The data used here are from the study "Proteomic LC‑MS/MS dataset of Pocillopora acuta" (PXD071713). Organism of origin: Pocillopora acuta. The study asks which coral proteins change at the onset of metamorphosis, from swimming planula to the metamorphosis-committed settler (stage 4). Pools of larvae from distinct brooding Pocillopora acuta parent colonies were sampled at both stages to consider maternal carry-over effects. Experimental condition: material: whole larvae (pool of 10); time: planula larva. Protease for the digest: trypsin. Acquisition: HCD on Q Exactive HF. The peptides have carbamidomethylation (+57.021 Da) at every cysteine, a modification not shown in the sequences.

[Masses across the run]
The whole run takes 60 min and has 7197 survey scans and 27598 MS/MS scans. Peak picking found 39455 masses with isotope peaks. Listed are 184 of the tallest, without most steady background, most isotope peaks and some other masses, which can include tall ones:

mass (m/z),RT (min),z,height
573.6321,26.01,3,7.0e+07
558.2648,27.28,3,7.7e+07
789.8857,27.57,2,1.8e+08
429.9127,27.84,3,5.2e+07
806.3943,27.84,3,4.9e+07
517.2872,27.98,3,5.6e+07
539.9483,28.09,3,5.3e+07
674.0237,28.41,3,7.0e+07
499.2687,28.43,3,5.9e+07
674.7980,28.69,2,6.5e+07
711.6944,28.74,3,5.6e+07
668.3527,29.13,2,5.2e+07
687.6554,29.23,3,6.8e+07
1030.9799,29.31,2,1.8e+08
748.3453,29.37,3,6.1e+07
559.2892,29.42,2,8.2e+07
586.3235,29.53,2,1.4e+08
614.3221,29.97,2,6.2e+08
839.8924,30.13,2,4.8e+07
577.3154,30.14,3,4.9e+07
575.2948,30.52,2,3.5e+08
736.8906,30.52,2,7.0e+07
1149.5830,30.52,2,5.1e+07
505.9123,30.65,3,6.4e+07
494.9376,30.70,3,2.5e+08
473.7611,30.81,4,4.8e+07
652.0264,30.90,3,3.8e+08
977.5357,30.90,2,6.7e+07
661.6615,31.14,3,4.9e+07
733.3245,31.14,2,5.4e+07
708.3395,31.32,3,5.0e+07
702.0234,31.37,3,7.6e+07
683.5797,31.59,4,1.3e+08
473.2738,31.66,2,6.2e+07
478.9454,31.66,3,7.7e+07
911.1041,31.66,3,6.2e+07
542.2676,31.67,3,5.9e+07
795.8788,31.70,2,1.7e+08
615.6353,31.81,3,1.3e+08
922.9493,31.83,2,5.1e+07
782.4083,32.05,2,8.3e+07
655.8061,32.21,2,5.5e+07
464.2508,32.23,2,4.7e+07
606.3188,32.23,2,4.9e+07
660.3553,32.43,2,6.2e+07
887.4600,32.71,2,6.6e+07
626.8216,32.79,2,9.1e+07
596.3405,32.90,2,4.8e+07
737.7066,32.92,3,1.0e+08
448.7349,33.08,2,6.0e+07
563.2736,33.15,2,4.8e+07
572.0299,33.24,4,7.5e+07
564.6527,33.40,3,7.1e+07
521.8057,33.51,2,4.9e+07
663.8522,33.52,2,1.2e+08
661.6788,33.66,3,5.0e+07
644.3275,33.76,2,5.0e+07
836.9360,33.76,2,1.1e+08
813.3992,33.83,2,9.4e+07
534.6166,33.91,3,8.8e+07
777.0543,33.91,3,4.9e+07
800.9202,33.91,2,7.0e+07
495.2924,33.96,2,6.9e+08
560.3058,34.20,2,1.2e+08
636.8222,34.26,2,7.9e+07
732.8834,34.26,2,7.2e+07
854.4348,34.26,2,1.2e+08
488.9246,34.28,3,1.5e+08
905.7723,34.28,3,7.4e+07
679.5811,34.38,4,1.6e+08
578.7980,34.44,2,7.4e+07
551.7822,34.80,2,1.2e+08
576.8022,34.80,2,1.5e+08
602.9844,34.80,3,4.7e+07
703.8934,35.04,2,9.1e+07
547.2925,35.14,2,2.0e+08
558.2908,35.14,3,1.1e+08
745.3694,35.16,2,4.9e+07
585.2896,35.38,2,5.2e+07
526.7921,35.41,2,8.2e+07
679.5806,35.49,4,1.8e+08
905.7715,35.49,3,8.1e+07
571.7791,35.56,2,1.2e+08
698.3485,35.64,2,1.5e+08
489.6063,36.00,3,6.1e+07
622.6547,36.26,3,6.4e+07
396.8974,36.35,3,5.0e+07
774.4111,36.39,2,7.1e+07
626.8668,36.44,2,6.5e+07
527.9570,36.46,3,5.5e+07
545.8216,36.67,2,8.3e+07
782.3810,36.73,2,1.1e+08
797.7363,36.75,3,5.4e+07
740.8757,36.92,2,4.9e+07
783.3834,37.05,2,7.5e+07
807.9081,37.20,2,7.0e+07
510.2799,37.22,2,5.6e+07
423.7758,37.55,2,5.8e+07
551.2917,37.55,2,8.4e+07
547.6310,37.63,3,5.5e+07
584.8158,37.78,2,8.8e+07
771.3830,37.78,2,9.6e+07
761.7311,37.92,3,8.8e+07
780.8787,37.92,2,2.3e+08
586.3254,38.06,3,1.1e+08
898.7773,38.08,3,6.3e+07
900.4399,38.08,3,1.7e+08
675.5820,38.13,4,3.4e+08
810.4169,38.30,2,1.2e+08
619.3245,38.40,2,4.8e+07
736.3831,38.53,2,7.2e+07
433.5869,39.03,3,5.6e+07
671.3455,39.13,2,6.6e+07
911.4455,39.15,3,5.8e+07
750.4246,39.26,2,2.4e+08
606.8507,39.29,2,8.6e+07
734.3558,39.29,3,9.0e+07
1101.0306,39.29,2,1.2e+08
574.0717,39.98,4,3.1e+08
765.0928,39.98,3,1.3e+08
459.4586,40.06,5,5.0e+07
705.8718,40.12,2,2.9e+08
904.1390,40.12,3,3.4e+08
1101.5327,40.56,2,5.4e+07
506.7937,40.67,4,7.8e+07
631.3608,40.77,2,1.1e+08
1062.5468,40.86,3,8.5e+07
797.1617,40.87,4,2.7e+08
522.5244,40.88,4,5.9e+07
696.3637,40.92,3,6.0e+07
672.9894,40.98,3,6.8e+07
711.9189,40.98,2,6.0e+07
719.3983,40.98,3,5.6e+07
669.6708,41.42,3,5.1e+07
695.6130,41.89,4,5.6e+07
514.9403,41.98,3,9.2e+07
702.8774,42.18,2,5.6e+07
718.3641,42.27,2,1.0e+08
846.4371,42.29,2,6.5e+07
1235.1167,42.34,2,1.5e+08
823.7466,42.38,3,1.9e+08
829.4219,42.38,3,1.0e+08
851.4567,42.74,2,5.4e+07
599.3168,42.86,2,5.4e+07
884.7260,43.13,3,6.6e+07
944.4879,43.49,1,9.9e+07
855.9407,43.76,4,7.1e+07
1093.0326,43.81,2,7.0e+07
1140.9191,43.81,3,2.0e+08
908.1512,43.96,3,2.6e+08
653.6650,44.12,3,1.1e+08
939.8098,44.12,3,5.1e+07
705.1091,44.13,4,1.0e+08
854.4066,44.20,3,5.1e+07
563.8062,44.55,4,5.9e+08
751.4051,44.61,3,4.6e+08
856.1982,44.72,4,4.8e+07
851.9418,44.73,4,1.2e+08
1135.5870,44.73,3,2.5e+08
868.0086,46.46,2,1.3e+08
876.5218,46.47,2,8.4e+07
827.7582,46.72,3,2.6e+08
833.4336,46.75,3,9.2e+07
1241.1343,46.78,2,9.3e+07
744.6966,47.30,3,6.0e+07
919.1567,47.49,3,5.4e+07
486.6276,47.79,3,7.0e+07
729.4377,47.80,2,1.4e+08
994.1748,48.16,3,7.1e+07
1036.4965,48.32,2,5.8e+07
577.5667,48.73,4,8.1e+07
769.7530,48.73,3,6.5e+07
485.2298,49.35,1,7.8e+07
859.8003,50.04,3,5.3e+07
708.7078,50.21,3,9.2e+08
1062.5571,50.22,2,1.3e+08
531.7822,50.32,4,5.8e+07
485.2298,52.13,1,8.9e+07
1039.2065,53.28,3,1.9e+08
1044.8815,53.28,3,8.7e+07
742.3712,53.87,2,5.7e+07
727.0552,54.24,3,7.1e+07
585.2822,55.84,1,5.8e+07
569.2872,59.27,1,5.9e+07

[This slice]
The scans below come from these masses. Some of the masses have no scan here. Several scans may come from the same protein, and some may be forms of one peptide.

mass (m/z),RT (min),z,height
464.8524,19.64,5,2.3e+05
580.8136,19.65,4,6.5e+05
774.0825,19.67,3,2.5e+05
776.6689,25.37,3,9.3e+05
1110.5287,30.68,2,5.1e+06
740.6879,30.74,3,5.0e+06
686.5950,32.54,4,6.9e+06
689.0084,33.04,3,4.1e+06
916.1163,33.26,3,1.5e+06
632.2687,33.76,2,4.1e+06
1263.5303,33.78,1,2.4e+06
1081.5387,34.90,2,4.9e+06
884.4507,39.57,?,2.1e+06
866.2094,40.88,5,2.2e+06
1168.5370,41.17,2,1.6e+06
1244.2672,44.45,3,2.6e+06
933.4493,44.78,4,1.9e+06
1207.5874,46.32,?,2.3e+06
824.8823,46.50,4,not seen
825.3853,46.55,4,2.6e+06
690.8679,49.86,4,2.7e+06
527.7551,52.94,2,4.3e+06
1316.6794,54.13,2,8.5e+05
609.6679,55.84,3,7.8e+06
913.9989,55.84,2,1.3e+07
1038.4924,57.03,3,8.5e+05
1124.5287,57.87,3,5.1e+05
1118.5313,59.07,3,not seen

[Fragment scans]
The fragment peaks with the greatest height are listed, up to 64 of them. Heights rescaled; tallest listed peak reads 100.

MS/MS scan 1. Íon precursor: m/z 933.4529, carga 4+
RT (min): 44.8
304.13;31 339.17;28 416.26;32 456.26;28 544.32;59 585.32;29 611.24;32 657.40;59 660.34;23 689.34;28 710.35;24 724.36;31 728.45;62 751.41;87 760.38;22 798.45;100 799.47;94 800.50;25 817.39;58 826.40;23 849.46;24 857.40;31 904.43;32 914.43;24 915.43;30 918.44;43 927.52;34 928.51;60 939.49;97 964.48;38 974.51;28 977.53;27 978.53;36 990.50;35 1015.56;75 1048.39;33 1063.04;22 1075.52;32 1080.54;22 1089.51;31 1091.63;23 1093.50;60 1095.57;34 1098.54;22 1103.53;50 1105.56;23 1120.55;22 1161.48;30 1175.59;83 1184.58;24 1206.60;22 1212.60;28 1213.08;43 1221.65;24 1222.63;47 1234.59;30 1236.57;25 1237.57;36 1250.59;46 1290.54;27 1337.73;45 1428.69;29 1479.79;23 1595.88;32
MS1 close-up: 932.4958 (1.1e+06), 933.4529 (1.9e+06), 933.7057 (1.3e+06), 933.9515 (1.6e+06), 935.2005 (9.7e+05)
Ions assigned: 416.26 y3; 544.32 y4; 657.40 y5; 728.45 y6; 799.47 y7; 857.40 b8; 914.43 b17^2+; 928.51 y8; 1015.56 y9; 1080.54 b10-H2O; 1093.50 b21^2+; 1098.54 b10; 1175.59 y10; 1206.60 y34^3+; 1213.08 b24-H2O^2+; 1237.57 y23-NH3^2+; 1428.69 y27-H2O^2+
Sequence: LGDDVDLEQIAAETHGYVGSDVASLCSEAALQQIR
Match confidence: very likely, 90%
From: vesicle-fusing ATPase (pdam_00022400, A0A3M6UGG9, Pocillopora damicornis)

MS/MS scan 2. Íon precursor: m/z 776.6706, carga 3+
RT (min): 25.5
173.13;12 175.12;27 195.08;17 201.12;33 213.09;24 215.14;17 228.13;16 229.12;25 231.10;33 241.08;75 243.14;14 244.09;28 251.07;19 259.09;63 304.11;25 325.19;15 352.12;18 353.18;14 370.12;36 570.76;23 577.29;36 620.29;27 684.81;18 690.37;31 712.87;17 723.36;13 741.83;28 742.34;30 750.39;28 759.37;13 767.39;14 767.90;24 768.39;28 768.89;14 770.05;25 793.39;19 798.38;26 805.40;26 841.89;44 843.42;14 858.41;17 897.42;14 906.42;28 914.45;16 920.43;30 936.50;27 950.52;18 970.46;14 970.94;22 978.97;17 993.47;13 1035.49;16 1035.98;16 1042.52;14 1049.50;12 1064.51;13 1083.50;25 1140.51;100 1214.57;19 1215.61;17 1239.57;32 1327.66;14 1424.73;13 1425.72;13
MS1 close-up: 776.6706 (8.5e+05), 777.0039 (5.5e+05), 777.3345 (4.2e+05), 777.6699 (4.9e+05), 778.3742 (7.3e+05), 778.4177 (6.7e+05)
Ions assigned: 173.13 internal-SL-CO; 201.12 internal-SL; 228.13 internal-LN; 229.12 internal-EV; 231.10 a2; 241.08 b2-H2O; 244.09 internal-NE; 259.09 b2; 370.12 b3-H2O; 570.76 y10^2+; 577.29 y5; 620.29 y11^2+; 684.81 y12^2+; 690.37 y6; 741.83 y13^2+; 742.34 y13^2+ isotope; 798.38 y14^2+; 805.40 y7; 841.89 y15^2+; 897.42 y16-H2O^2+; 906.42 y16^2+; 920.43 y8; 970.94 y17^2+; 1083.50 y9; 1140.51 y10; 1239.57 y11
Sequence: EEEEESLNEVGYDDIGGCRK
Match confidence: near certain, 99%
From: vesicle-fusing ATPase (pdam_00022400, A0A3M6UGG9, Pocillopora damicornis)

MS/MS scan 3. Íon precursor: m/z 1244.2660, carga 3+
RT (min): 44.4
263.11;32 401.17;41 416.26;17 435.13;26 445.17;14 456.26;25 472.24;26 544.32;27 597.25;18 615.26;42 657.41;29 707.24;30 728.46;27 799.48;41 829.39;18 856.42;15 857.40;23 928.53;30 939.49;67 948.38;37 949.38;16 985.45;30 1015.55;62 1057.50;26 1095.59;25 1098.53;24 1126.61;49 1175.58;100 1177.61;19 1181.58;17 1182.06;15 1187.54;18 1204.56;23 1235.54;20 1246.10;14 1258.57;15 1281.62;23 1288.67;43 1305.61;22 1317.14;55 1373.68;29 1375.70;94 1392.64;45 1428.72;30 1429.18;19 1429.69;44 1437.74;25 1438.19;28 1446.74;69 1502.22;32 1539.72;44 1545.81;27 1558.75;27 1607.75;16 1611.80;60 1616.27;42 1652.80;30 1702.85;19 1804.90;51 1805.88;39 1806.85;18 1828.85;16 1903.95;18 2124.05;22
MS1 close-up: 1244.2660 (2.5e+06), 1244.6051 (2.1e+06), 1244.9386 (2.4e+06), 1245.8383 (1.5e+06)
Same neutral mass as scan 1, in a different charge state and at about the same time. The peaks in common include that scan's b10, y3, y4, y5, y7, y9 and y10.
Ions assigned: 401.17 b4; 416.26 y3; 456.26 y8-NH3^2+; 544.32 y4; 597.25 b6-H2O; 615.26 b6; 657.41 y5; 799.48 y7; 928.53 y8; 985.45 b9; 1015.55 y9; 1098.53 b10; 1175.58 y10; 1181.58 y22^2+; 1246.10 y23^2+; 1281.62 y24^2+; 1288.67 y11; 1317.14 y25^2+; 1373.68 y26^2+; 1375.70 y12; 1428.72 y13-H2O; 1429.18 y27-NH3^2+; 1429.69 y27-NH3^2+ isotope; 1446.74 y13; 1502.22 y28^2+; 1545.81 y14; 1607.75 b15; 1616.27 y30^2+; 1804.90 y17; 1903.95 y18; 2124.05 y20
Sequence: LGDDVDLEQIAAETHGYVGSDVASLCSEAALQQIR
Match confidence: near certain, 99%
From: vesicle-fusing ATPase (pdam_00022400, A0A3M6UGG9, Pocillopora damicornis)

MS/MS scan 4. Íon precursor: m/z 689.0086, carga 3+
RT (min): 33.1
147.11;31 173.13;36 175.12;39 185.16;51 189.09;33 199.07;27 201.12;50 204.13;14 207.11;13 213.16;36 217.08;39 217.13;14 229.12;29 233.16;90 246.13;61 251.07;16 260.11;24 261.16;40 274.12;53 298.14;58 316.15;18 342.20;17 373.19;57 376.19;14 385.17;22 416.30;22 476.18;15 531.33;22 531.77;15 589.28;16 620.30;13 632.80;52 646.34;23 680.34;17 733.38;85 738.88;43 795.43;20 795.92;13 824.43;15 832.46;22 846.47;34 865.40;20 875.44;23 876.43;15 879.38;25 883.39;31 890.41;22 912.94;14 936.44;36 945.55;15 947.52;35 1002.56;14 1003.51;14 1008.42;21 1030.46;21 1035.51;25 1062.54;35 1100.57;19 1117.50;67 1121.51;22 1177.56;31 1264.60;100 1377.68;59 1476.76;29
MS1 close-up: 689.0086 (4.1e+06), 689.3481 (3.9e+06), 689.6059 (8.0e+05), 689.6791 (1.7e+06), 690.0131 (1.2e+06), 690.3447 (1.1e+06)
Ions assigned: 173.13 internal-TV-CO; 175.12 y1; 185.16 internal-IV-CO; 189.09 a2; 199.07 b2-H2O; 201.12 internal-TV; 213.16 internal-IV; 217.08 b2; 246.13 internal-CI-CO; 260.11 internal-VC; 274.12 internal-CI; 298.14 b3-H2O; 316.15 b3; 373.19 internal-VCI; 416.30 y3; 476.18 b4; 531.33 y4; 531.77 y9^2+; 632.80 y11^2+; 646.34 y5; 680.34 y12-H2O^2+; 733.38 y6; 738.88 y13^2+; 795.43 y14^2+; 846.47 y7; 875.44 y15^2+; 947.52 y8; 1062.54 y9; 1177.56 y10; 1264.60 y11; 1377.68 y12; 1476.76 y13
Sequence: DTVCIVLSDDTISDDKIR
Match confidence: near certain, 99%
From: vesicle-fusing ATPase (pdam_00022400, A0A3M6UGG9, Pocillopora damicornis)

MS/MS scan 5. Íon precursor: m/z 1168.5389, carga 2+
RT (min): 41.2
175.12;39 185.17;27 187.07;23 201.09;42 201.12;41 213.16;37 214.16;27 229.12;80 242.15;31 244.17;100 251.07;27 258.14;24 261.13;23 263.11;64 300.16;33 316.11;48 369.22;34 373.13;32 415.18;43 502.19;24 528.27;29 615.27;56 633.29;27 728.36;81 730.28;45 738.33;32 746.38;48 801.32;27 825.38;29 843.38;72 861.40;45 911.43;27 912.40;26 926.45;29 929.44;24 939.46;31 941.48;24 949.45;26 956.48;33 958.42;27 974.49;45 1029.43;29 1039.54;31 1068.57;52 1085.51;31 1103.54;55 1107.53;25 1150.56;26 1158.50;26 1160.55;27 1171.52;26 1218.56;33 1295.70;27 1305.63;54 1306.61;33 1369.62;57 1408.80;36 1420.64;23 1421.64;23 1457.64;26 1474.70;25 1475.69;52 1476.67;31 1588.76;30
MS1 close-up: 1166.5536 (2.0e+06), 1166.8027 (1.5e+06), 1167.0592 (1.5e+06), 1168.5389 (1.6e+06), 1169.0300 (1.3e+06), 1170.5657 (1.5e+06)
Ions assigned: 258.14 b2; 300.16 internal-IDA; 316.11 internal-DAE; 415.18 internal-DAEV; 615.27 b5-H2O; 633.29 b5; 728.36 b6-H2O; 738.33 b12^2+; 746.38 b6; 843.38 b7-H2O; 861.40 b7; 956.48 b8-H2O; 974.49 b8; 1085.51 b9-H2O; 1103.54 b9; 1218.56 b10; 1457.64 b12-H2O; 1475.69 b12; 1588.76 b13
Sequence: EKM[+15.9949]DLIDLEDEQIDAEVLDS
Match confidence: very likely, 90%
From: vesicle-fusing ATPase (pdam_00022400, A0A3M6UGG9, Pocillopora damicornis)

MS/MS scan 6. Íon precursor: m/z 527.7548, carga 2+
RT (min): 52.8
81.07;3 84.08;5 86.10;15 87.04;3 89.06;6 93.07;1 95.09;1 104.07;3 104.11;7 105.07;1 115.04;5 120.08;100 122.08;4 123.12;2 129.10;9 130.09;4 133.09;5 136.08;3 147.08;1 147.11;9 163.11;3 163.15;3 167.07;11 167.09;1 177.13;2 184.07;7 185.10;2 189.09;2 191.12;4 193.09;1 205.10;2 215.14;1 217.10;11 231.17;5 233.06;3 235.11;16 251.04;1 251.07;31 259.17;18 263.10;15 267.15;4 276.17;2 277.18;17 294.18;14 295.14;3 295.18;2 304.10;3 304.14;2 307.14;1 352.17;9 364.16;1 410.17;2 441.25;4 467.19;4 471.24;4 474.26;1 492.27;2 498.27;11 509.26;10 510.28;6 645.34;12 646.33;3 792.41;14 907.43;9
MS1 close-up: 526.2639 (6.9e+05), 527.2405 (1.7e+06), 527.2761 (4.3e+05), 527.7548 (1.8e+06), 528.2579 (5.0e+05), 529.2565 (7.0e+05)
Ions assigned: 84.08 imm. K-NH3; 120.08 imm. F; 129.10 y1-H2O; 130.09 y1-NH3; 147.11 y1; 205.10 internal-FG; 235.11 a2; 263.10 b2; 267.15 internal-FF-CO; 276.17 y2-H2O; 294.18 y2; 295.14 internal-FF; 352.17 internal-FFG; 410.17 b3; 441.25 y3; 467.19 internal-DFFG; 498.27 y4; 645.34 y5; 792.41 y6; 907.43 y7
Sequence: FDFFGFFK
Match confidence: near certain, 99%
From: F5/8 type C domain-containing protein (pdam_00001591, A0A3M6U591, Pocillopora damicornis)

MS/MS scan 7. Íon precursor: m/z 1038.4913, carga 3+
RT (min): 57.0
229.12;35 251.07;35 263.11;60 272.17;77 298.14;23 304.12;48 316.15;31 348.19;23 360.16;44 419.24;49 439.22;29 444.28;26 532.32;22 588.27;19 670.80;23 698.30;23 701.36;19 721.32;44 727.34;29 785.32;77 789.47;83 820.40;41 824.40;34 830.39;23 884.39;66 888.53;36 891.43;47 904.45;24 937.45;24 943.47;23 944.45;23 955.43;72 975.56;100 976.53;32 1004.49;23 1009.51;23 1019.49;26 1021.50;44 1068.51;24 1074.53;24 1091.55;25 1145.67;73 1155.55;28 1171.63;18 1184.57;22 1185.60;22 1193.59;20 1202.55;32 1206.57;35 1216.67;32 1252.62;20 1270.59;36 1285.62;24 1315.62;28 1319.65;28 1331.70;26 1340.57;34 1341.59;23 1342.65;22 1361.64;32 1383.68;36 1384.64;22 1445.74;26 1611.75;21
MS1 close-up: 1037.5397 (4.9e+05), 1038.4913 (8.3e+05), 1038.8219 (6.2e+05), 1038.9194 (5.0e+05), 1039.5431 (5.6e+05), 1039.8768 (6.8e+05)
Ions assigned: 298.14 internal-LDS-H2O; 316.15 internal-LDS; 360.16 b3; 588.27 b5; 698.30 y5; 701.36 b6; 721.32 y6-CH4SO; 785.32 y6; 820.40 y7-CH4SO; 830.39 b7; 884.39 y7; 891.43 y8-CH4SO; 955.43 y8; 1068.51 y9; 1091.55 y10-CH4SO; 1155.55 y10; 1202.55 b10; 1206.57 y21^2+; 1270.59 y11; 1315.62 b11; 1383.68 y12; 1611.75 y14
Sequence: MDLIDLEDEQIDAEVLDSLAVSM[+15.9949]DNFR selected as M+1
Match confidence: near certain, 98%
From: vesicle-fusing ATPase (pdam_00022400, A0A3M6UGG9, Pocillopora damicornis)

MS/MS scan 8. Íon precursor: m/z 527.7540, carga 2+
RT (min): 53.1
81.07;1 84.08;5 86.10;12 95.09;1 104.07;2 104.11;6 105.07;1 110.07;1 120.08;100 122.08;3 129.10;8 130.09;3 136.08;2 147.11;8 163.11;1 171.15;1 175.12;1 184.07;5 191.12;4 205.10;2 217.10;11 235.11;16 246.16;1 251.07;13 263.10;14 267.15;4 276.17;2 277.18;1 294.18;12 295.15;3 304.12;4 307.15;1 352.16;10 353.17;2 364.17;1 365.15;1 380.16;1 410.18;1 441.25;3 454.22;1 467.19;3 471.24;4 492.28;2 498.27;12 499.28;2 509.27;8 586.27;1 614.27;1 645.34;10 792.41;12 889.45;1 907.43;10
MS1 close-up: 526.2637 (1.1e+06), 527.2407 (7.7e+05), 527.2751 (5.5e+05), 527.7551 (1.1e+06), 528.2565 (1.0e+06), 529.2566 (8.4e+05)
Same precursor as scan 6 and at about the same time. The peaks in common include scan 6's b2, y1, y2, y3, y4, y5, y6 and y7.
Ions assigned: 84.08 imm. K-NH3; 120.08 imm. F; 129.10 y1-H2O; 130.09 y1-NH3; 147.11 y1; 205.10 internal-FG; 235.11 a2; 263.10 b2; 267.15 internal-FF-CO; 276.17 y2-H2O; 294.18 y2; 295.15 internal-FF; 352.16 internal-FFG; 441.25 y3; 454.22 y7^2+; 467.19 internal-DFFG; 498.27 y4; 645.34 y5; 792.41 y6; 907.43 y7
Sequence: FDFFGFFK
Match confidence: near certain, 99%
From: F5/8 type C domain-containing protein (pdam_00001591, A0A3M6U591, Pocillopora damicornis)

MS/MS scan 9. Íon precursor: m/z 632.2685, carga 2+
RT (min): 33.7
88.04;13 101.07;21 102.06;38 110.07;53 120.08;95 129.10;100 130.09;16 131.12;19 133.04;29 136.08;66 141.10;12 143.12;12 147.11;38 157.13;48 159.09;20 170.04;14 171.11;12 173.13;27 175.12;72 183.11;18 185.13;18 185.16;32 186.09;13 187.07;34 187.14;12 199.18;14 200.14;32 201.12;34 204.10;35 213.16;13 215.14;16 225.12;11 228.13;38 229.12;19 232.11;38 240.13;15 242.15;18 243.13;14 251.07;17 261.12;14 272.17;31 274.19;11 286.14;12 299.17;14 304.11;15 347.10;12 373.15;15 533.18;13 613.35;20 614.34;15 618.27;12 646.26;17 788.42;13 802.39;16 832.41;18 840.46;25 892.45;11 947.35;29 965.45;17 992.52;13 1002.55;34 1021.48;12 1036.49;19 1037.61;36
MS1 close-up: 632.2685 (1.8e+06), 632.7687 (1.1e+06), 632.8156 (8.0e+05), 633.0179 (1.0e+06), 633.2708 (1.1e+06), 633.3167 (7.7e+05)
Ions assigned: 88.04 imm. D; 102.06 imm. E; 133.04 imm. C(cam); 159.09 imm. W; 186.09 y2-H2O; 187.07 y2-NH3; 204.10 y2; 373.15 b3; 533.18 b4; 618.27 y6; 646.26 b5; 947.35 b8
Sequence: WGECLEGDLNA
Match confidence: very likely, 90%
From: F5/8 type C domain-containing protein (pdam_00001591, A0A3M6U591, Pocillopora damicornis)

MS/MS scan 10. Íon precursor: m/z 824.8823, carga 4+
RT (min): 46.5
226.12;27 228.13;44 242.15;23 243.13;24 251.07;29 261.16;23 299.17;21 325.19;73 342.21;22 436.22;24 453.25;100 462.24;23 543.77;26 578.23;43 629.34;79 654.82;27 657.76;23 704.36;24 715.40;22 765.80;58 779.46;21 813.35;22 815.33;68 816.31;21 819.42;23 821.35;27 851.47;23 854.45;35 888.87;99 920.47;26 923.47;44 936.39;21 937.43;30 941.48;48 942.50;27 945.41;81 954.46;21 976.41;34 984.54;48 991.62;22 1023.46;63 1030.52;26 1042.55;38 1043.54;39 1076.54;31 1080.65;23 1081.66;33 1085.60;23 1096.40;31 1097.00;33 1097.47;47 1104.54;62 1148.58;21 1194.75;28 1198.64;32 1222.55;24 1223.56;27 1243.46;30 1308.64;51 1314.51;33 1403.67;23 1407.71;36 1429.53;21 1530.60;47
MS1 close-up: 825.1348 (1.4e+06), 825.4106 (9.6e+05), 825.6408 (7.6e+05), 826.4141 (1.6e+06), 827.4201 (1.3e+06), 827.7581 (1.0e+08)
Ions assigned: 226.12 internal-PQ; 261.16 internal-IF; 462.24 b8-H2O^2+; 543.77 b9-H2O^2+; 578.23 y5; 629.34 b5; 654.82 b11^2+; 657.76 y11^2+; 704.36 b12^2+; 765.80 y13^2+; 815.33 y14^2+; 821.35 y7; 854.45 b7; 888.87 y15^2+; 923.47 b8-H2O; 936.39 y8; 941.48 b8; 945.41 y16^2+; 1023.46 y18^2+; 1096.40 y9; 1097.00 y19^2+; 1104.54 b9; 1243.46 y10; 1308.64 b11; 1314.51 y11; 1407.71 b12; 1429.53 y12; 1530.60 y13
Sequence: VRPEFPQSYFGVIFVTDAFCDKDGCEGR
Match confidence: near certain, 99%
From: Uncharacterized protein (pdam_00003339, A0A3M6TAA7, Pocillopora damicornis)

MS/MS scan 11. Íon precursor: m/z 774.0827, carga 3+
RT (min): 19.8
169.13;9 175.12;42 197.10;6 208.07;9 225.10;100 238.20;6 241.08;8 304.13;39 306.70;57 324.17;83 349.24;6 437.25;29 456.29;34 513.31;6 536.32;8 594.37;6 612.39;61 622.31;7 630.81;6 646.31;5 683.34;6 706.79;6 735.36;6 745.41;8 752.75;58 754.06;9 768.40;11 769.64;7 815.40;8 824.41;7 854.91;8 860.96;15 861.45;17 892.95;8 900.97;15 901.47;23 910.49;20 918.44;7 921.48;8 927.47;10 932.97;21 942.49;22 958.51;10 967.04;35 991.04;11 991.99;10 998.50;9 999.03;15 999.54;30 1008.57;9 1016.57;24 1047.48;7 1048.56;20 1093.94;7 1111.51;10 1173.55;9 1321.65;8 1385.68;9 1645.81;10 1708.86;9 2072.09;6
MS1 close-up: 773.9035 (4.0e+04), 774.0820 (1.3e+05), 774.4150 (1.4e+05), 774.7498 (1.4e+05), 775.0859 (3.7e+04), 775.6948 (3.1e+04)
Ions assigned: 175.12 y1; 197.10 a2; 225.10 b2; 306.70 y5^2+; 324.17 b3; 437.25 b4; 536.32 b5; 612.39 y5; 683.34 b6; 752.75 p-CH4SO^3+; 768.40 p-NH3^3+; 854.91 b16^2+; 860.96 y16-CH4SO^2+; 892.95 y16^2+; 910.49 y17-CH4SO^2+; 942.49 y17^2+; 967.04 y18-CH4SO^2+; 999.03 y18^2+; 999.54 y18^2+ isotope; 1016.57 y19-CH4SO^2+; 1048.56 y19^2+; 1708.86 b16
Sequence: SHVIVM[+15.9949]AATNRPNSVDPALRR
Match confidence: very likely, 90%
From: vesicle-fusing ATPase (pdam_00022400, A0A3M6UGG9, Pocillopora damicornis)

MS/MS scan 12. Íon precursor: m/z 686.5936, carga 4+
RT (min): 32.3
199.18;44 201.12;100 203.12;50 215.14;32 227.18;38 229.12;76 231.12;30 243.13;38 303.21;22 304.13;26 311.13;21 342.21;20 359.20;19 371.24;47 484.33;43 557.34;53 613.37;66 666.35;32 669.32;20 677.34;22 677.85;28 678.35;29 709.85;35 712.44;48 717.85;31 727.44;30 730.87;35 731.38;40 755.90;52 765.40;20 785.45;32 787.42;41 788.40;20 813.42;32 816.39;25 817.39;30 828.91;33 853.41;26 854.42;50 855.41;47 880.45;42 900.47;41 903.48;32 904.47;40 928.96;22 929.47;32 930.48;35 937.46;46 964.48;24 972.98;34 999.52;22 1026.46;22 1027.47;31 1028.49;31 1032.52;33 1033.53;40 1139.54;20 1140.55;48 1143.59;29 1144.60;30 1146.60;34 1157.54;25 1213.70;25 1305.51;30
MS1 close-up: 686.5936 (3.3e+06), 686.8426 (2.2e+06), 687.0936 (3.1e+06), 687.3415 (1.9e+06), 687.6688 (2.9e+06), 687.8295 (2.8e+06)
Ions assigned: 371.24 y3; 484.33 y4; 613.37 y5; 712.44 y6; 1213.70 y10; 1305.51 b11
Sequence: GSWCANKQEEDPKPYLQVELPVR
Match confidence: very likely, 90%
From: F5/8 type C domain-containing protein (pdam_00001591, A0A3M6U591, Pocillopora damicornis)

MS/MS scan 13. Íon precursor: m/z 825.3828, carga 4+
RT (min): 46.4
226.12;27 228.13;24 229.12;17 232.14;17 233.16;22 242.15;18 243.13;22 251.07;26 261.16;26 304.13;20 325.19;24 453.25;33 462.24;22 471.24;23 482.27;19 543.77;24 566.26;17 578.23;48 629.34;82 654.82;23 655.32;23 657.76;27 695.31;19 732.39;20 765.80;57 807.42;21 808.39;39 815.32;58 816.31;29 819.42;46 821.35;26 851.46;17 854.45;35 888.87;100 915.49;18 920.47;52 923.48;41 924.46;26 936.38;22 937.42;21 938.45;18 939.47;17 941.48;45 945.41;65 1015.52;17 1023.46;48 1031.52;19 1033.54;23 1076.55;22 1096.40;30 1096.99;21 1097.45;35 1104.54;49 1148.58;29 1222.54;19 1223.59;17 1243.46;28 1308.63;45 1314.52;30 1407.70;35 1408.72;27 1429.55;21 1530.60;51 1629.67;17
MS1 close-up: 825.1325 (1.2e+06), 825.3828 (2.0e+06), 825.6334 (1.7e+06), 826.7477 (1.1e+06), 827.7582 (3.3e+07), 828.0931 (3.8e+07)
Ions assigned: 226.12 internal-PQ; 232.14 y2; 233.16 internal-IF-CO; 261.16 internal-IF; 462.24 b8-H2O^2+; 471.24 b8^2+; 482.27 b4; 543.77 b9-H2O^2+; 578.23 y5; 629.34 b5; 654.82 b11^2+; 655.32 b11^2+ isotope; 657.76 y11^2+; 765.80 y13^2+; 815.32 y14^2+; 821.35 y7; 854.45 b7; 888.87 y15^2+; 923.48 b8-H2O; 924.46 b8-NH3; 936.38 y8; 941.48 b8; 945.41 y16^2+; 1023.46 y18^2+; 1076.55 a9; 1096.40 y9; 1096.99 y19^2+; 1104.54 b9; 1243.46 y10; 1308.63 b11; 1314.52 y11; 1407.70 b12; 1429.55 y12; 1530.60 y13; 1629.67 y14
Sequence: VRPEFPQSYFGVIFVTDAFCDKDGCEGR selected as M+2
Match confidence: near certain, 99%
From: Uncharacterized protein (pdam_00003339, A0A3M6TAA7, Pocillopora damicornis)

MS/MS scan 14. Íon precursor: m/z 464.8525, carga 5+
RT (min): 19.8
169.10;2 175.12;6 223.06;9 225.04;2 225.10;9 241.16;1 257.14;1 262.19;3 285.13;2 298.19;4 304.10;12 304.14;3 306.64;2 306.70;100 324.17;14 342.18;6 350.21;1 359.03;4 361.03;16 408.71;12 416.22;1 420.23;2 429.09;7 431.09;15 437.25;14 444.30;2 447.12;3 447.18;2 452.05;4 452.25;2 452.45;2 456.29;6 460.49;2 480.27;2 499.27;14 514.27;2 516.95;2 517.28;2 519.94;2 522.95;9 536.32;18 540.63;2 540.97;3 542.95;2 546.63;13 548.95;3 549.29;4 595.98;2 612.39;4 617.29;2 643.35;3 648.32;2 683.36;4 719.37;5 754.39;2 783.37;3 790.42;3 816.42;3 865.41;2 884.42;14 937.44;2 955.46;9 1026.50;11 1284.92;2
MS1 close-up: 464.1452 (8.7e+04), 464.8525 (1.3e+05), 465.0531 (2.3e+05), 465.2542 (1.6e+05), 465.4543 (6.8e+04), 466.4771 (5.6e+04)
The same neutral mass as scan 11, at another charge and at about the same time. Recurring here: scan 11's b2, b3, b4, b5, b6, y1, y5 and y5^2+.
Ions assigned: 169.10 internal-PA; 175.12 y1; 225.10 b2; 298.19 y5-NH3^2+; 306.70 y5^2+; 324.17 b3; 342.18 b6^2+; 437.25 b4; 444.30 y3; 452.05 p-CH4SO^5+; 452.25 p-CH4SO^5+ isotope; 452.45 p-CH4SO^5+ 2nd isotope; 499.27 y13^3+; 522.95 y14^3+; 536.32 b5; 546.63 y15^3+; 612.39 y5; 683.36 b6; 754.39 b7
Sequence: SHVIVM[+15.9949]AATNRPNSVDPALRR
Match confidence: near certain, 99%
From: vesicle-fusing ATPase (pdam_00022400, A0A3M6UGG9, Pocillopora damicornis)

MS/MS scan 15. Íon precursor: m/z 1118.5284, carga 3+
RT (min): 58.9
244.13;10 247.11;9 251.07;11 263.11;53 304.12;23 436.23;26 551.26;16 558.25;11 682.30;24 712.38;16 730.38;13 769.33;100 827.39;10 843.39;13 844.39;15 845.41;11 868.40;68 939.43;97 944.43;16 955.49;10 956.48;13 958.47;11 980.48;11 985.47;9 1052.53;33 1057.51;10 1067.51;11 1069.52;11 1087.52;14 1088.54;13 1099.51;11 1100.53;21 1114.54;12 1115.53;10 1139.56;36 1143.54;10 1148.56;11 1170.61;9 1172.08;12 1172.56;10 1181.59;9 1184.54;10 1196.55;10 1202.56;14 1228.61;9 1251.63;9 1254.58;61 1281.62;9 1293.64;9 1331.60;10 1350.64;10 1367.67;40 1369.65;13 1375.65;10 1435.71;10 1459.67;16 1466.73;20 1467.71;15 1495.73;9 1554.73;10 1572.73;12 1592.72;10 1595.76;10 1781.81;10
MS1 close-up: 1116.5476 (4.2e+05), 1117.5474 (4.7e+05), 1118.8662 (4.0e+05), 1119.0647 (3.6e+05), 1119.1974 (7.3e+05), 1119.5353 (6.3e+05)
Ions assigned: 436.23 y3; 551.26 y4; 682.30 y5; 712.38 b6-H2O; 730.38 b6; 769.33 y6; 827.39 b7-H2O; 844.39 b14^2+; 845.41 b7; 868.40 y7; 939.43 y8; 944.43 b16^2+; 985.47 b17-NH3^2+; 1052.53 y9; 1067.51 y19-H2O^2+; 1069.52 b9-H2O; 1087.52 b9; 1099.51 b19-NH3^2+; 1139.56 y10; 1184.54 b10-H2O; 1202.56 b10; 1254.58 y11; 1331.60 b11; 1350.64 y12-NH3; 1367.67 y12; 1459.67 b12; 1466.73 y13; 1554.73 b13-H2O; 1572.73 b13; 1595.76 y14; 1781.81 y16
Sequence: EKMDLIDLEDEQIDAEVLDSLAVSMDNFR
Match confidence: near certain, 99%
From: vesicle-fusing ATPase (pdam_00022400, A0A3M6UGG9, Pocillopora damicornis)

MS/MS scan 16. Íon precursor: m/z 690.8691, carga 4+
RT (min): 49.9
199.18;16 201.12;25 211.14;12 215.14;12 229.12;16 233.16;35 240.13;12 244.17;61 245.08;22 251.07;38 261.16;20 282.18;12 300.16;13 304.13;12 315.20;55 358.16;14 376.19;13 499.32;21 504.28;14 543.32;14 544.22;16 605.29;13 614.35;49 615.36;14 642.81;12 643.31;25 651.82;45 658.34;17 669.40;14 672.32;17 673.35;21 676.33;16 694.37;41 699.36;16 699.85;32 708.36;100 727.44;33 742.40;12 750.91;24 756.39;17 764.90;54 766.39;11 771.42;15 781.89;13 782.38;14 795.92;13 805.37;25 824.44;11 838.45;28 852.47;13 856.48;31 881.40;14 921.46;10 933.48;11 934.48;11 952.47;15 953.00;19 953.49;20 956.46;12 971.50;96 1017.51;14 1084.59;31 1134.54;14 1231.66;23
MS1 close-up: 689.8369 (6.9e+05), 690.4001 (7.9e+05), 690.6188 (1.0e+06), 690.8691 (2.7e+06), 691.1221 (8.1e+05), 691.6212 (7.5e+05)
Ions assigned: 201.12 internal-ID-CO; 229.12 internal-ID; 233.16 internal-IF-CO; 244.17 y2; 245.08 internal-DE; 261.16 internal-IF; 282.18 internal-PAI; 300.16 internal-IDA; 315.20 y3; 358.16 internal-IDE; 376.19 internal-FID; 499.32 y5; 605.29 b5; 614.35 y6; 642.81 b12-H2O^2+; 643.31 b12-NH3^2+; 651.82 b12^2+; 676.33 b6; 699.36 b13-H2O^2+; 699.85 b13-NH3^2+; 708.36 b13^2+; 727.44 y7; 756.39 b14-NH3^2+; 764.90 b14^2+; 805.37 b7; 838.45 b15^2+; 856.48 y8; 953.49 y9-H2O; 971.50 y9; 1084.59 y10; 1134.54 b10; 1231.66 y11
Sequence: KAFEEAEKNSPAIIFIDEIDAIAPK selected as M+1
Match confidence: near certain, 99%
From: vesicle-fusing ATPase (pdam_00022400, A0A3M6UGG9, Pocillopora damicornis)

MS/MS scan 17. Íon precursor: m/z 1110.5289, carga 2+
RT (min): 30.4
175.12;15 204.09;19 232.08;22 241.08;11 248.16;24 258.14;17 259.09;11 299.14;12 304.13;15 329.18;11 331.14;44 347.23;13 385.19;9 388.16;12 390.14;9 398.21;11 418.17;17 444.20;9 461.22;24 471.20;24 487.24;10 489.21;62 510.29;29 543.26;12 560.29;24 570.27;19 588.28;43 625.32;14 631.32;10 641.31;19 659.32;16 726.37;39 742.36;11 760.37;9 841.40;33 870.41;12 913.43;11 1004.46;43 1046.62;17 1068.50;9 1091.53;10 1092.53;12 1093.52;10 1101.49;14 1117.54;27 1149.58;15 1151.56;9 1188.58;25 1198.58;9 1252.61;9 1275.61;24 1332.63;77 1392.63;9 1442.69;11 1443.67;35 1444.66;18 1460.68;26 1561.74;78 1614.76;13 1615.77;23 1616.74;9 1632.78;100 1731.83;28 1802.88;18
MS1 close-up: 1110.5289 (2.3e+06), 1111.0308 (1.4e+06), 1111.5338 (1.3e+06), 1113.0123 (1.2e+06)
Ions assigned: 232.08 internal-CA; 248.16 y2; 258.14 b3; 329.18 internal-GSAL; 331.14 internal-VCA; 347.23 y3; 388.16 internal-GVCA; 418.17 b4; 461.22 a5; 471.20 b5-H2O; 489.21 b5; 510.29 y4; 560.29 a6; 570.27 b6-H2O; 588.28 b6; 625.32 y5; 631.32 a7; 641.31 b7-H2O; 659.32 b7; 726.37 y6; 742.36 b8-H2O; 760.37 b8; 841.40 y7; 870.41 b9-H2O; 1004.46 y8; 1117.54 y9; 1188.58 y10; 1198.58 b13-H2O; 1275.61 y11; 1332.63 y12; 1442.69 y13-H2O; 1443.67 y13-NH3; 1460.68 y13; 1561.74 y14; 1614.76 y15-H2O; 1615.77 y15-H2O isotope; 1632.78 y15; 1731.83 y16; 1802.88 y17
Sequence: TGVCAVATQGSALYDTDYVTK
Match confidence: near certain, 99%
From: F5/8 type C domain-containing protein (pdam_00001591, A0A3M6U591, Pocillopora damicornis)

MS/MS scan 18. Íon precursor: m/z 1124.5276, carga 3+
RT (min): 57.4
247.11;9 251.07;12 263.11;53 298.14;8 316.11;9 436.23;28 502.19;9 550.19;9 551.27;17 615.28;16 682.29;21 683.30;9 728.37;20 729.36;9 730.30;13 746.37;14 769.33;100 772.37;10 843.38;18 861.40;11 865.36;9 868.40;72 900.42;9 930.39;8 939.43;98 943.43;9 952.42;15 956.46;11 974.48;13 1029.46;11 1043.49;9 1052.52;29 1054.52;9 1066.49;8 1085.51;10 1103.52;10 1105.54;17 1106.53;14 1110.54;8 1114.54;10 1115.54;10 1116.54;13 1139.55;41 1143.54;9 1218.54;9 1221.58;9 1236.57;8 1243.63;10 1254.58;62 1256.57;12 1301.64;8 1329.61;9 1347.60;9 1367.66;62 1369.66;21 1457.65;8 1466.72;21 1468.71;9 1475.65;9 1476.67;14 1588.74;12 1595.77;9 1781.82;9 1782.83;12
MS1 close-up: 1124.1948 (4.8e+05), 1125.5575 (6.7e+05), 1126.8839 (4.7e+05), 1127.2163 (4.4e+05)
Ions assigned: 316.11 internal-DAE; 436.23 y3; 502.19 b4-H2O; 551.27 y4; 615.28 b5-H2O; 682.29 y5; 728.37 b6-H2O; 729.36 b6-NH3; 746.37 b6; 769.33 y6; 843.38 b7-H2O; 861.40 b7; 868.40 y7; 939.43 y8; 943.43 b16-H2O^2+; 952.42 b16^2+; 956.46 b8-H2O; 974.48 b8; 1052.52 y9; 1085.51 b9-H2O; 1103.52 b9; 1139.55 y10; 1218.54 b10; 1236.57 y11-H2O; 1254.58 y11; 1329.61 b11-H2O; 1347.60 b11; 1367.66 y12; 1457.65 b12-H2O; 1466.72 y13; 1475.65 b12; 1476.67 b12 isotope; 1588.74 b13; 1595.77 y14; 1781.82 y16; 1782.83 y16 isotope
Sequence: EKM[+15.9949]DLIDLEDEQIDAEVLDSLAVSMDNFR selected as M+2
Match confidence: near certain, 99%
From: vesicle-fusing ATPase (pdam_00022400, A0A3M6UGG9, Pocillopora damicornis)

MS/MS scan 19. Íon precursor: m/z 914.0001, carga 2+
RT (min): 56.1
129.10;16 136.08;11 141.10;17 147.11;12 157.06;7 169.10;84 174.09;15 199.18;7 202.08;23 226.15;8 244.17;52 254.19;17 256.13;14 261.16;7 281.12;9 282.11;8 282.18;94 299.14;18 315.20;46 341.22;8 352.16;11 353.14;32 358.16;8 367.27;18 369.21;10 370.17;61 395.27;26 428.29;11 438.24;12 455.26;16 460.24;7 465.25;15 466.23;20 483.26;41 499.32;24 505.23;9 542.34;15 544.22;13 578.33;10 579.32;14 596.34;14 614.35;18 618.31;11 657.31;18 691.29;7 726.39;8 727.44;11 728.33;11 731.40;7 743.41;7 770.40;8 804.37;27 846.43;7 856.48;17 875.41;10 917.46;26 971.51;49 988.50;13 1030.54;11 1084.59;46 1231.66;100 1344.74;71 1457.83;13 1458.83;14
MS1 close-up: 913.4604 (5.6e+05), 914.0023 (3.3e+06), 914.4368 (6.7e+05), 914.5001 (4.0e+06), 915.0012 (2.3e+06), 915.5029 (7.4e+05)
Ions assigned: 129.10 y1-H2O; 141.10 internal-PA-CO; 147.11 y1; 169.10 internal-PA; 174.09 a2; 202.08 b2; 226.15 y2-H2O; 244.17 y2; 256.13 internal-SPA; 261.16 internal-IF; 281.12 b3-H2O; 282.11 b3-NH3; 282.18 internal-PAI; 299.14 b3; 315.20 y3; 352.16 b4-H2O; 353.14 b4-NH3; 358.16 internal-IDE; 369.21 internal-SPAI; 370.17 b4; 395.27 internal-PAII; 428.29 y4; 455.26 a5; 465.25 b5-H2O; 466.23 b5-NH3; 483.26 b5; 499.32 y5; 505.23 internal-FIDE; 578.33 b6-H2O; 579.32 b6-NH3; 596.34 b6; 614.35 y6; 727.44 y7; 743.41 b7; 1084.59 y10; 1231.66 y11; 1344.74 y12; 1457.83 y13; 1458.83 y13 isotope
Sequence: NSPAIIFIDEIDAIAPK
Match confidence: near certain, 99%
From: vesicle-fusing ATPase (pdam_00022400, A0A3M6UGG9, Pocillopora damicornis)

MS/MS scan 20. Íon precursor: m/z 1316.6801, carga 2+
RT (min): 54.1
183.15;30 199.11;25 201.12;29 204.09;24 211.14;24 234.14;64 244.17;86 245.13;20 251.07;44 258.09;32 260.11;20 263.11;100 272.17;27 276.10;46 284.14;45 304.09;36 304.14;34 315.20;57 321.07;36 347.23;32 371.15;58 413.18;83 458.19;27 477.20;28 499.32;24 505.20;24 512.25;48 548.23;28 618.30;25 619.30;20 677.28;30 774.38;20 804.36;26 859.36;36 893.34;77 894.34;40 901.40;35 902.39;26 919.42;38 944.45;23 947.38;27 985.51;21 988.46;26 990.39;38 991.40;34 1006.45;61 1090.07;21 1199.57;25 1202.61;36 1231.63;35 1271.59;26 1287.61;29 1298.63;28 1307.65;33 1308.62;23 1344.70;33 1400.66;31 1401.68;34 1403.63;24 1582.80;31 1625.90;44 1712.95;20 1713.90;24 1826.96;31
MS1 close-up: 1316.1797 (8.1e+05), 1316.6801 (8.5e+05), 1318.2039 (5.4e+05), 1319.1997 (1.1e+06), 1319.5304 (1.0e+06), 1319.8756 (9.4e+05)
Ions assigned: 244.17 y2; 315.20 y3; 477.20 b4; 499.32 y5; 548.23 b5; 677.28 b6; 774.38 b14^2+; 901.40 b8-H2O; 902.39 b8-NH3; 919.42 b8; 944.45 b17-NH3^2+; 988.46 b9-H2O; 1006.45 b9; 1231.63 y11; 1287.61 b12; 1307.65 p-NH3^2+; 1625.90 y15; 1712.95 y16; 1826.96 y17
Sequence: AFEEAEKNSPAIIFIDEIDAIAPK selected as M+1
Match confidence: near certain, 99%
From: vesicle-fusing ATPase (pdam_00022400, A0A3M6UGG9, Pocillopora damicornis)

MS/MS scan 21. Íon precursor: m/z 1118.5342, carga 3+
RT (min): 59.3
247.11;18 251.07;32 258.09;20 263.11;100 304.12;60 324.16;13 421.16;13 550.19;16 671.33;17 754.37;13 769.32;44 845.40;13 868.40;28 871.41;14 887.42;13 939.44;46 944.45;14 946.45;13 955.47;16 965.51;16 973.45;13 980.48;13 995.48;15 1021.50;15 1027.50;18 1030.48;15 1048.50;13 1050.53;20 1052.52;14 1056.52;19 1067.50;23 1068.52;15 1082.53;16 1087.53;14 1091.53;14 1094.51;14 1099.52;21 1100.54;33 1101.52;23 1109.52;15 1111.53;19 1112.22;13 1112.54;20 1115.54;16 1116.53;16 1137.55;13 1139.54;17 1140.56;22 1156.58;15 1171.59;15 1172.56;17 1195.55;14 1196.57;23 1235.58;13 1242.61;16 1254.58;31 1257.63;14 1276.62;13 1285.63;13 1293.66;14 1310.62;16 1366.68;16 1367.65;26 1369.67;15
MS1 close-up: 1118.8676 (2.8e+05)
Same precursor as scan 15 and at about the same time. Recurring here: that scan's b9, y6, y7, y8, y9, y10, y11 and y12.
Ions assigned: 769.32 y6; 845.40 b7; 868.40 y7; 871.41 b15-NH3^2+; 939.44 y8; 1052.52 y9; 1067.50 y19-H2O^2+; 1087.53 b9; 1099.52 b19-NH3^2+; 1112.54 p-H2O^3+; 1139.54 y10; 1254.58 y11; 1367.65 y12
Sequence: EKMDLIDLEDEQIDAEVLDSLAVSMDNFR
Match confidence: very likely, 90%
From: vesicle-fusing ATPase (pdam_00022400, A0A3M6UGG9, Pocillopora damicornis)

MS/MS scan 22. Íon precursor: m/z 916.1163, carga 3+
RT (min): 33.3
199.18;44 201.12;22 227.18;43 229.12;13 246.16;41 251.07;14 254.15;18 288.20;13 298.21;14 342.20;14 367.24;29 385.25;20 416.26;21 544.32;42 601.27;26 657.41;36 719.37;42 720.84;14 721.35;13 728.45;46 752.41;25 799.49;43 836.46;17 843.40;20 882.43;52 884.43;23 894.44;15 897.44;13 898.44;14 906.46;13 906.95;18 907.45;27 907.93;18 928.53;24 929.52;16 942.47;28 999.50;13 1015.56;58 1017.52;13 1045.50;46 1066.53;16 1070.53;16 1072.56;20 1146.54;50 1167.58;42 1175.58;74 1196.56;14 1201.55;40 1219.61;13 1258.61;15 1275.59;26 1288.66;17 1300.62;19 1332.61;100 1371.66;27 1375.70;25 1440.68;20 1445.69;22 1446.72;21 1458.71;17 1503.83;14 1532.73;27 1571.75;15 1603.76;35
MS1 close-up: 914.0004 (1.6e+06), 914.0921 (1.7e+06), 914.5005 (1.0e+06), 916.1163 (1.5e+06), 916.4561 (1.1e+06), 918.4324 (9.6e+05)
Against scan 3, this peptide measures about 984.45 Da lighter. Recurring here: scan 3's y5, y7, y8, y9, y10, y11, y12 and y13.
Ions assigned: 201.12 internal-SL; 288.20 y2; 416.26 y3; 544.32 y4; 601.27 b12^2+; 657.41 y5; 720.84 b15-H2O^2+; 728.45 y6; 799.49 y7; 843.40 b8; 894.44 y17-NH3^2+; 928.53 y8; 942.47 b9; 999.50 b10; 1015.56 y9; 1045.50 b21^2+; 1175.58 y10; 1201.55 b12; 1288.66 y11; 1300.62 b13; 1371.66 b14; 1375.70 y12; 1440.68 b15-H2O; 1446.72 y13; 1458.71 b15; 1571.75 b16
Sequence: IAAETHGYVGSDVASLCSEAALQQIR
Match confidence: near certain, 99%
From: vesicle-fusing ATPase (pdam_00022400, A0A3M6UGG9, Pocillopora damicornis)

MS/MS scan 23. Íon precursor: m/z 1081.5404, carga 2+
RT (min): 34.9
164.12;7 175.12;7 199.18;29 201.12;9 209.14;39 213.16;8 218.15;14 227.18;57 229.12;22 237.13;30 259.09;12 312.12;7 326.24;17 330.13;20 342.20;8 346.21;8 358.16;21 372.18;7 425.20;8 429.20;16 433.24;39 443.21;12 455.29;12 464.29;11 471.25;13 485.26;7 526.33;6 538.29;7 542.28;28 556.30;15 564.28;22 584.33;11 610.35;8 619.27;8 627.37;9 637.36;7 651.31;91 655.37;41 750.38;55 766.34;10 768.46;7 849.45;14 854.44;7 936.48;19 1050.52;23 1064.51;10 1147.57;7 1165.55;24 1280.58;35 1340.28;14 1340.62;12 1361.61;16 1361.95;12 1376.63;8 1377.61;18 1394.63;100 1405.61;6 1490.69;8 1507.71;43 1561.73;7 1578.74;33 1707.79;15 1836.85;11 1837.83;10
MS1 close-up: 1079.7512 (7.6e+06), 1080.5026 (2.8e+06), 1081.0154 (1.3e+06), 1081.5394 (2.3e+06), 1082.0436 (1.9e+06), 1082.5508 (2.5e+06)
Ions assigned: 199.18 a2; 201.12 y2-NH3; 213.16 internal-LV; 218.15 y2; 227.18 b2; 229.12 internal-VE; 259.09 internal-EE; 312.12 internal-EEA-H2O; 326.24 b3; 330.13 internal-EEA; 342.20 internal-LVE; 346.21 y3; 358.16 internal-VEE; 429.20 internal-VEEA; 433.24 y4; 455.29 b4; 471.25 internal-LVEE; 564.28 y5; 584.33 b5; 627.37 a6; 637.36 b6-H2O; 651.31 y6; 655.37 b6; 750.38 y7; 849.45 y8; 936.48 y9; 1050.52 y10; 1165.55 y11; 1280.58 y12; 1377.61 y13-NH3; 1394.63 y13; 1490.69 y14-NH3; 1507.71 y14; 1578.74 y15; 1707.79 y16
Sequence: LLVEEAINDDNSVVSMSQAK
Match confidence: near certain, 99%
From: vesicle-fusing ATPase (pdam_00022400, A0A3M6UGG9, Pocillopora damicornis)

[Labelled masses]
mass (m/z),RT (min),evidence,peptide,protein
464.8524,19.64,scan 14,SHVIVM[+15.9949]AATNRPNSVDPALRR,vesicle-fusing ATPase (A0A3M6UGG9)
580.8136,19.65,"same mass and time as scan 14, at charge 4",SHVIVM[+15.9949]AATNRPNSVDPALRR,vesicle-fusing ATPase (A0A3M6UGG9)
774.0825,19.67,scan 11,SHVIVM[+15.9949]AATNRPNSVDPALRR,vesicle-fusing ATPase (A0A3M6UGG9)
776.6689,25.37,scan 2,EEEEESLNEVGYDDIGGCRK,vesicle-fusing ATPase (A0A3M6UGG9)
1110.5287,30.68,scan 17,TGVCAVATQGSALYDTDYVTK,F5/8 type C domain-containing protein (A0A3M6U591)
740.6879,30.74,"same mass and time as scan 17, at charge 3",TGVCAVATQGSALYDTDYVTK,F5/8 type C domain-containing protein (A0A3M6U591)
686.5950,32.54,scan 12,GSWCANKQEEDPKPYLQVELPVR,F5/8 type C domain-containing protein (A0A3M6U591)
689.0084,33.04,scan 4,DTVCIVLSDDTISDDKIR,vesicle-fusing ATPase (A0A3M6UGG9)
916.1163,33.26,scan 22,IAAETHGYVGSDVASLCSEAALQQIR,vesicle-fusing ATPase (A0A3M6UGG9)
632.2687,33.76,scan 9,WGECLEGDLNA,F5/8 type C domain-containing protein (A0A3M6U591)
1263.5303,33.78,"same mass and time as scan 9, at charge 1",WGECLEGDLNA,F5/8 type C domain-containing protein (A0A3M6U591)
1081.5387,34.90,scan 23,LLVEEAINDDNSVVSMSQAK,vesicle-fusing ATPase (A0A3M6UGG9)
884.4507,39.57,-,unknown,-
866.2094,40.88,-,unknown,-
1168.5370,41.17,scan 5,EKM[+15.9949]DLIDLEDEQIDAEVLDS,vesicle-fusing ATPase (A0A3M6UGG9)
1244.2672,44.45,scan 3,LGDDVDLEQIAAETHGYVGSDVASLCSEAALQQIR,vesicle-fusing ATPase (A0A3M6UGG9)
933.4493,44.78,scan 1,LGDDVDLEQIAAETHGYVGSDVASLCSEAALQQIR,vesicle-fusing ATPase (A0A3M6UGG9)
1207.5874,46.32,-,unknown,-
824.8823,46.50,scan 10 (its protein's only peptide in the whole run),VRPEFPQSYFGVIFVTDAFCDKDGCEGR,Uncharacterized protein (A0A3M6TAA7) (rests on one peptide)
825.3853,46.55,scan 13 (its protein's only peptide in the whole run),VRPEFPQSYFGVIFVTDAFCDKDGCEGR selected as M+2,Uncharacterized protein (A0A3M6TAA7) (rests on one peptide)
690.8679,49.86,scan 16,KAFEEAEKNSPAIIFIDEIDAIAPK selected as M+1,vesicle-fusing ATPase (A0A3M6UGG9)
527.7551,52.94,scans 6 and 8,FDFFGFFK,F5/8 type C domain-containing protein (A0A3M6U591)
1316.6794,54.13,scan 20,AFEEAEKNSPAIIFIDEIDAIAPK selected as M+1,vesicle-fusing ATPase (A0A3M6UGG9)
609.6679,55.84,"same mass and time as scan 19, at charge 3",NSPAIIFIDEIDAIAPK,vesicle-fusing ATPase (A0A3M6UGG9)
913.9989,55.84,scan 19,NSPAIIFIDEIDAIAPK,vesicle-fusing ATPase (A0A3M6UGG9)
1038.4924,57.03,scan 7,MDLIDLEDEQIDAEVLDSLAVSM[+15.9949]DNFR selected as M+1,vesicle-fusing ATPase (A0A3M6UGG9)
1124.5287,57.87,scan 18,EKM[+15.9949]DLIDLEDEQIDAEVLDSLAVSMDNFR selected as M+2,vesicle-fusing ATPase (A0A3M6UGG9)
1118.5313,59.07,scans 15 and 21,EKMDLIDLEDEQIDAEVLDSLAVSMDNFR,vesicle-fusing ATPase (A0A3M6UGG9)

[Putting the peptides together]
- Scans 1, 2, 3, 4, 5, 7, 11, 14, 15, 16, 18, 19, 20, 21, 22 and 23: 12 peptides of vesicle-fusing ATPase (pdam_00022400, A0A3M6UGG9, Pocillopora damicornis). These scans cover residues 21-40, 61-78, 187-206, 283-307, 334-354 and 385-448 of its 808 residues.
- Scans 6, 8, 9, 12 and 17: 4 peptides of F5/8 type C domain-containing protein (pdam_00001591, A0A3M6U591, Pocillopora damicornis). These scans cover residues 56-63, 152-195 and 312-322 of its 322 residues.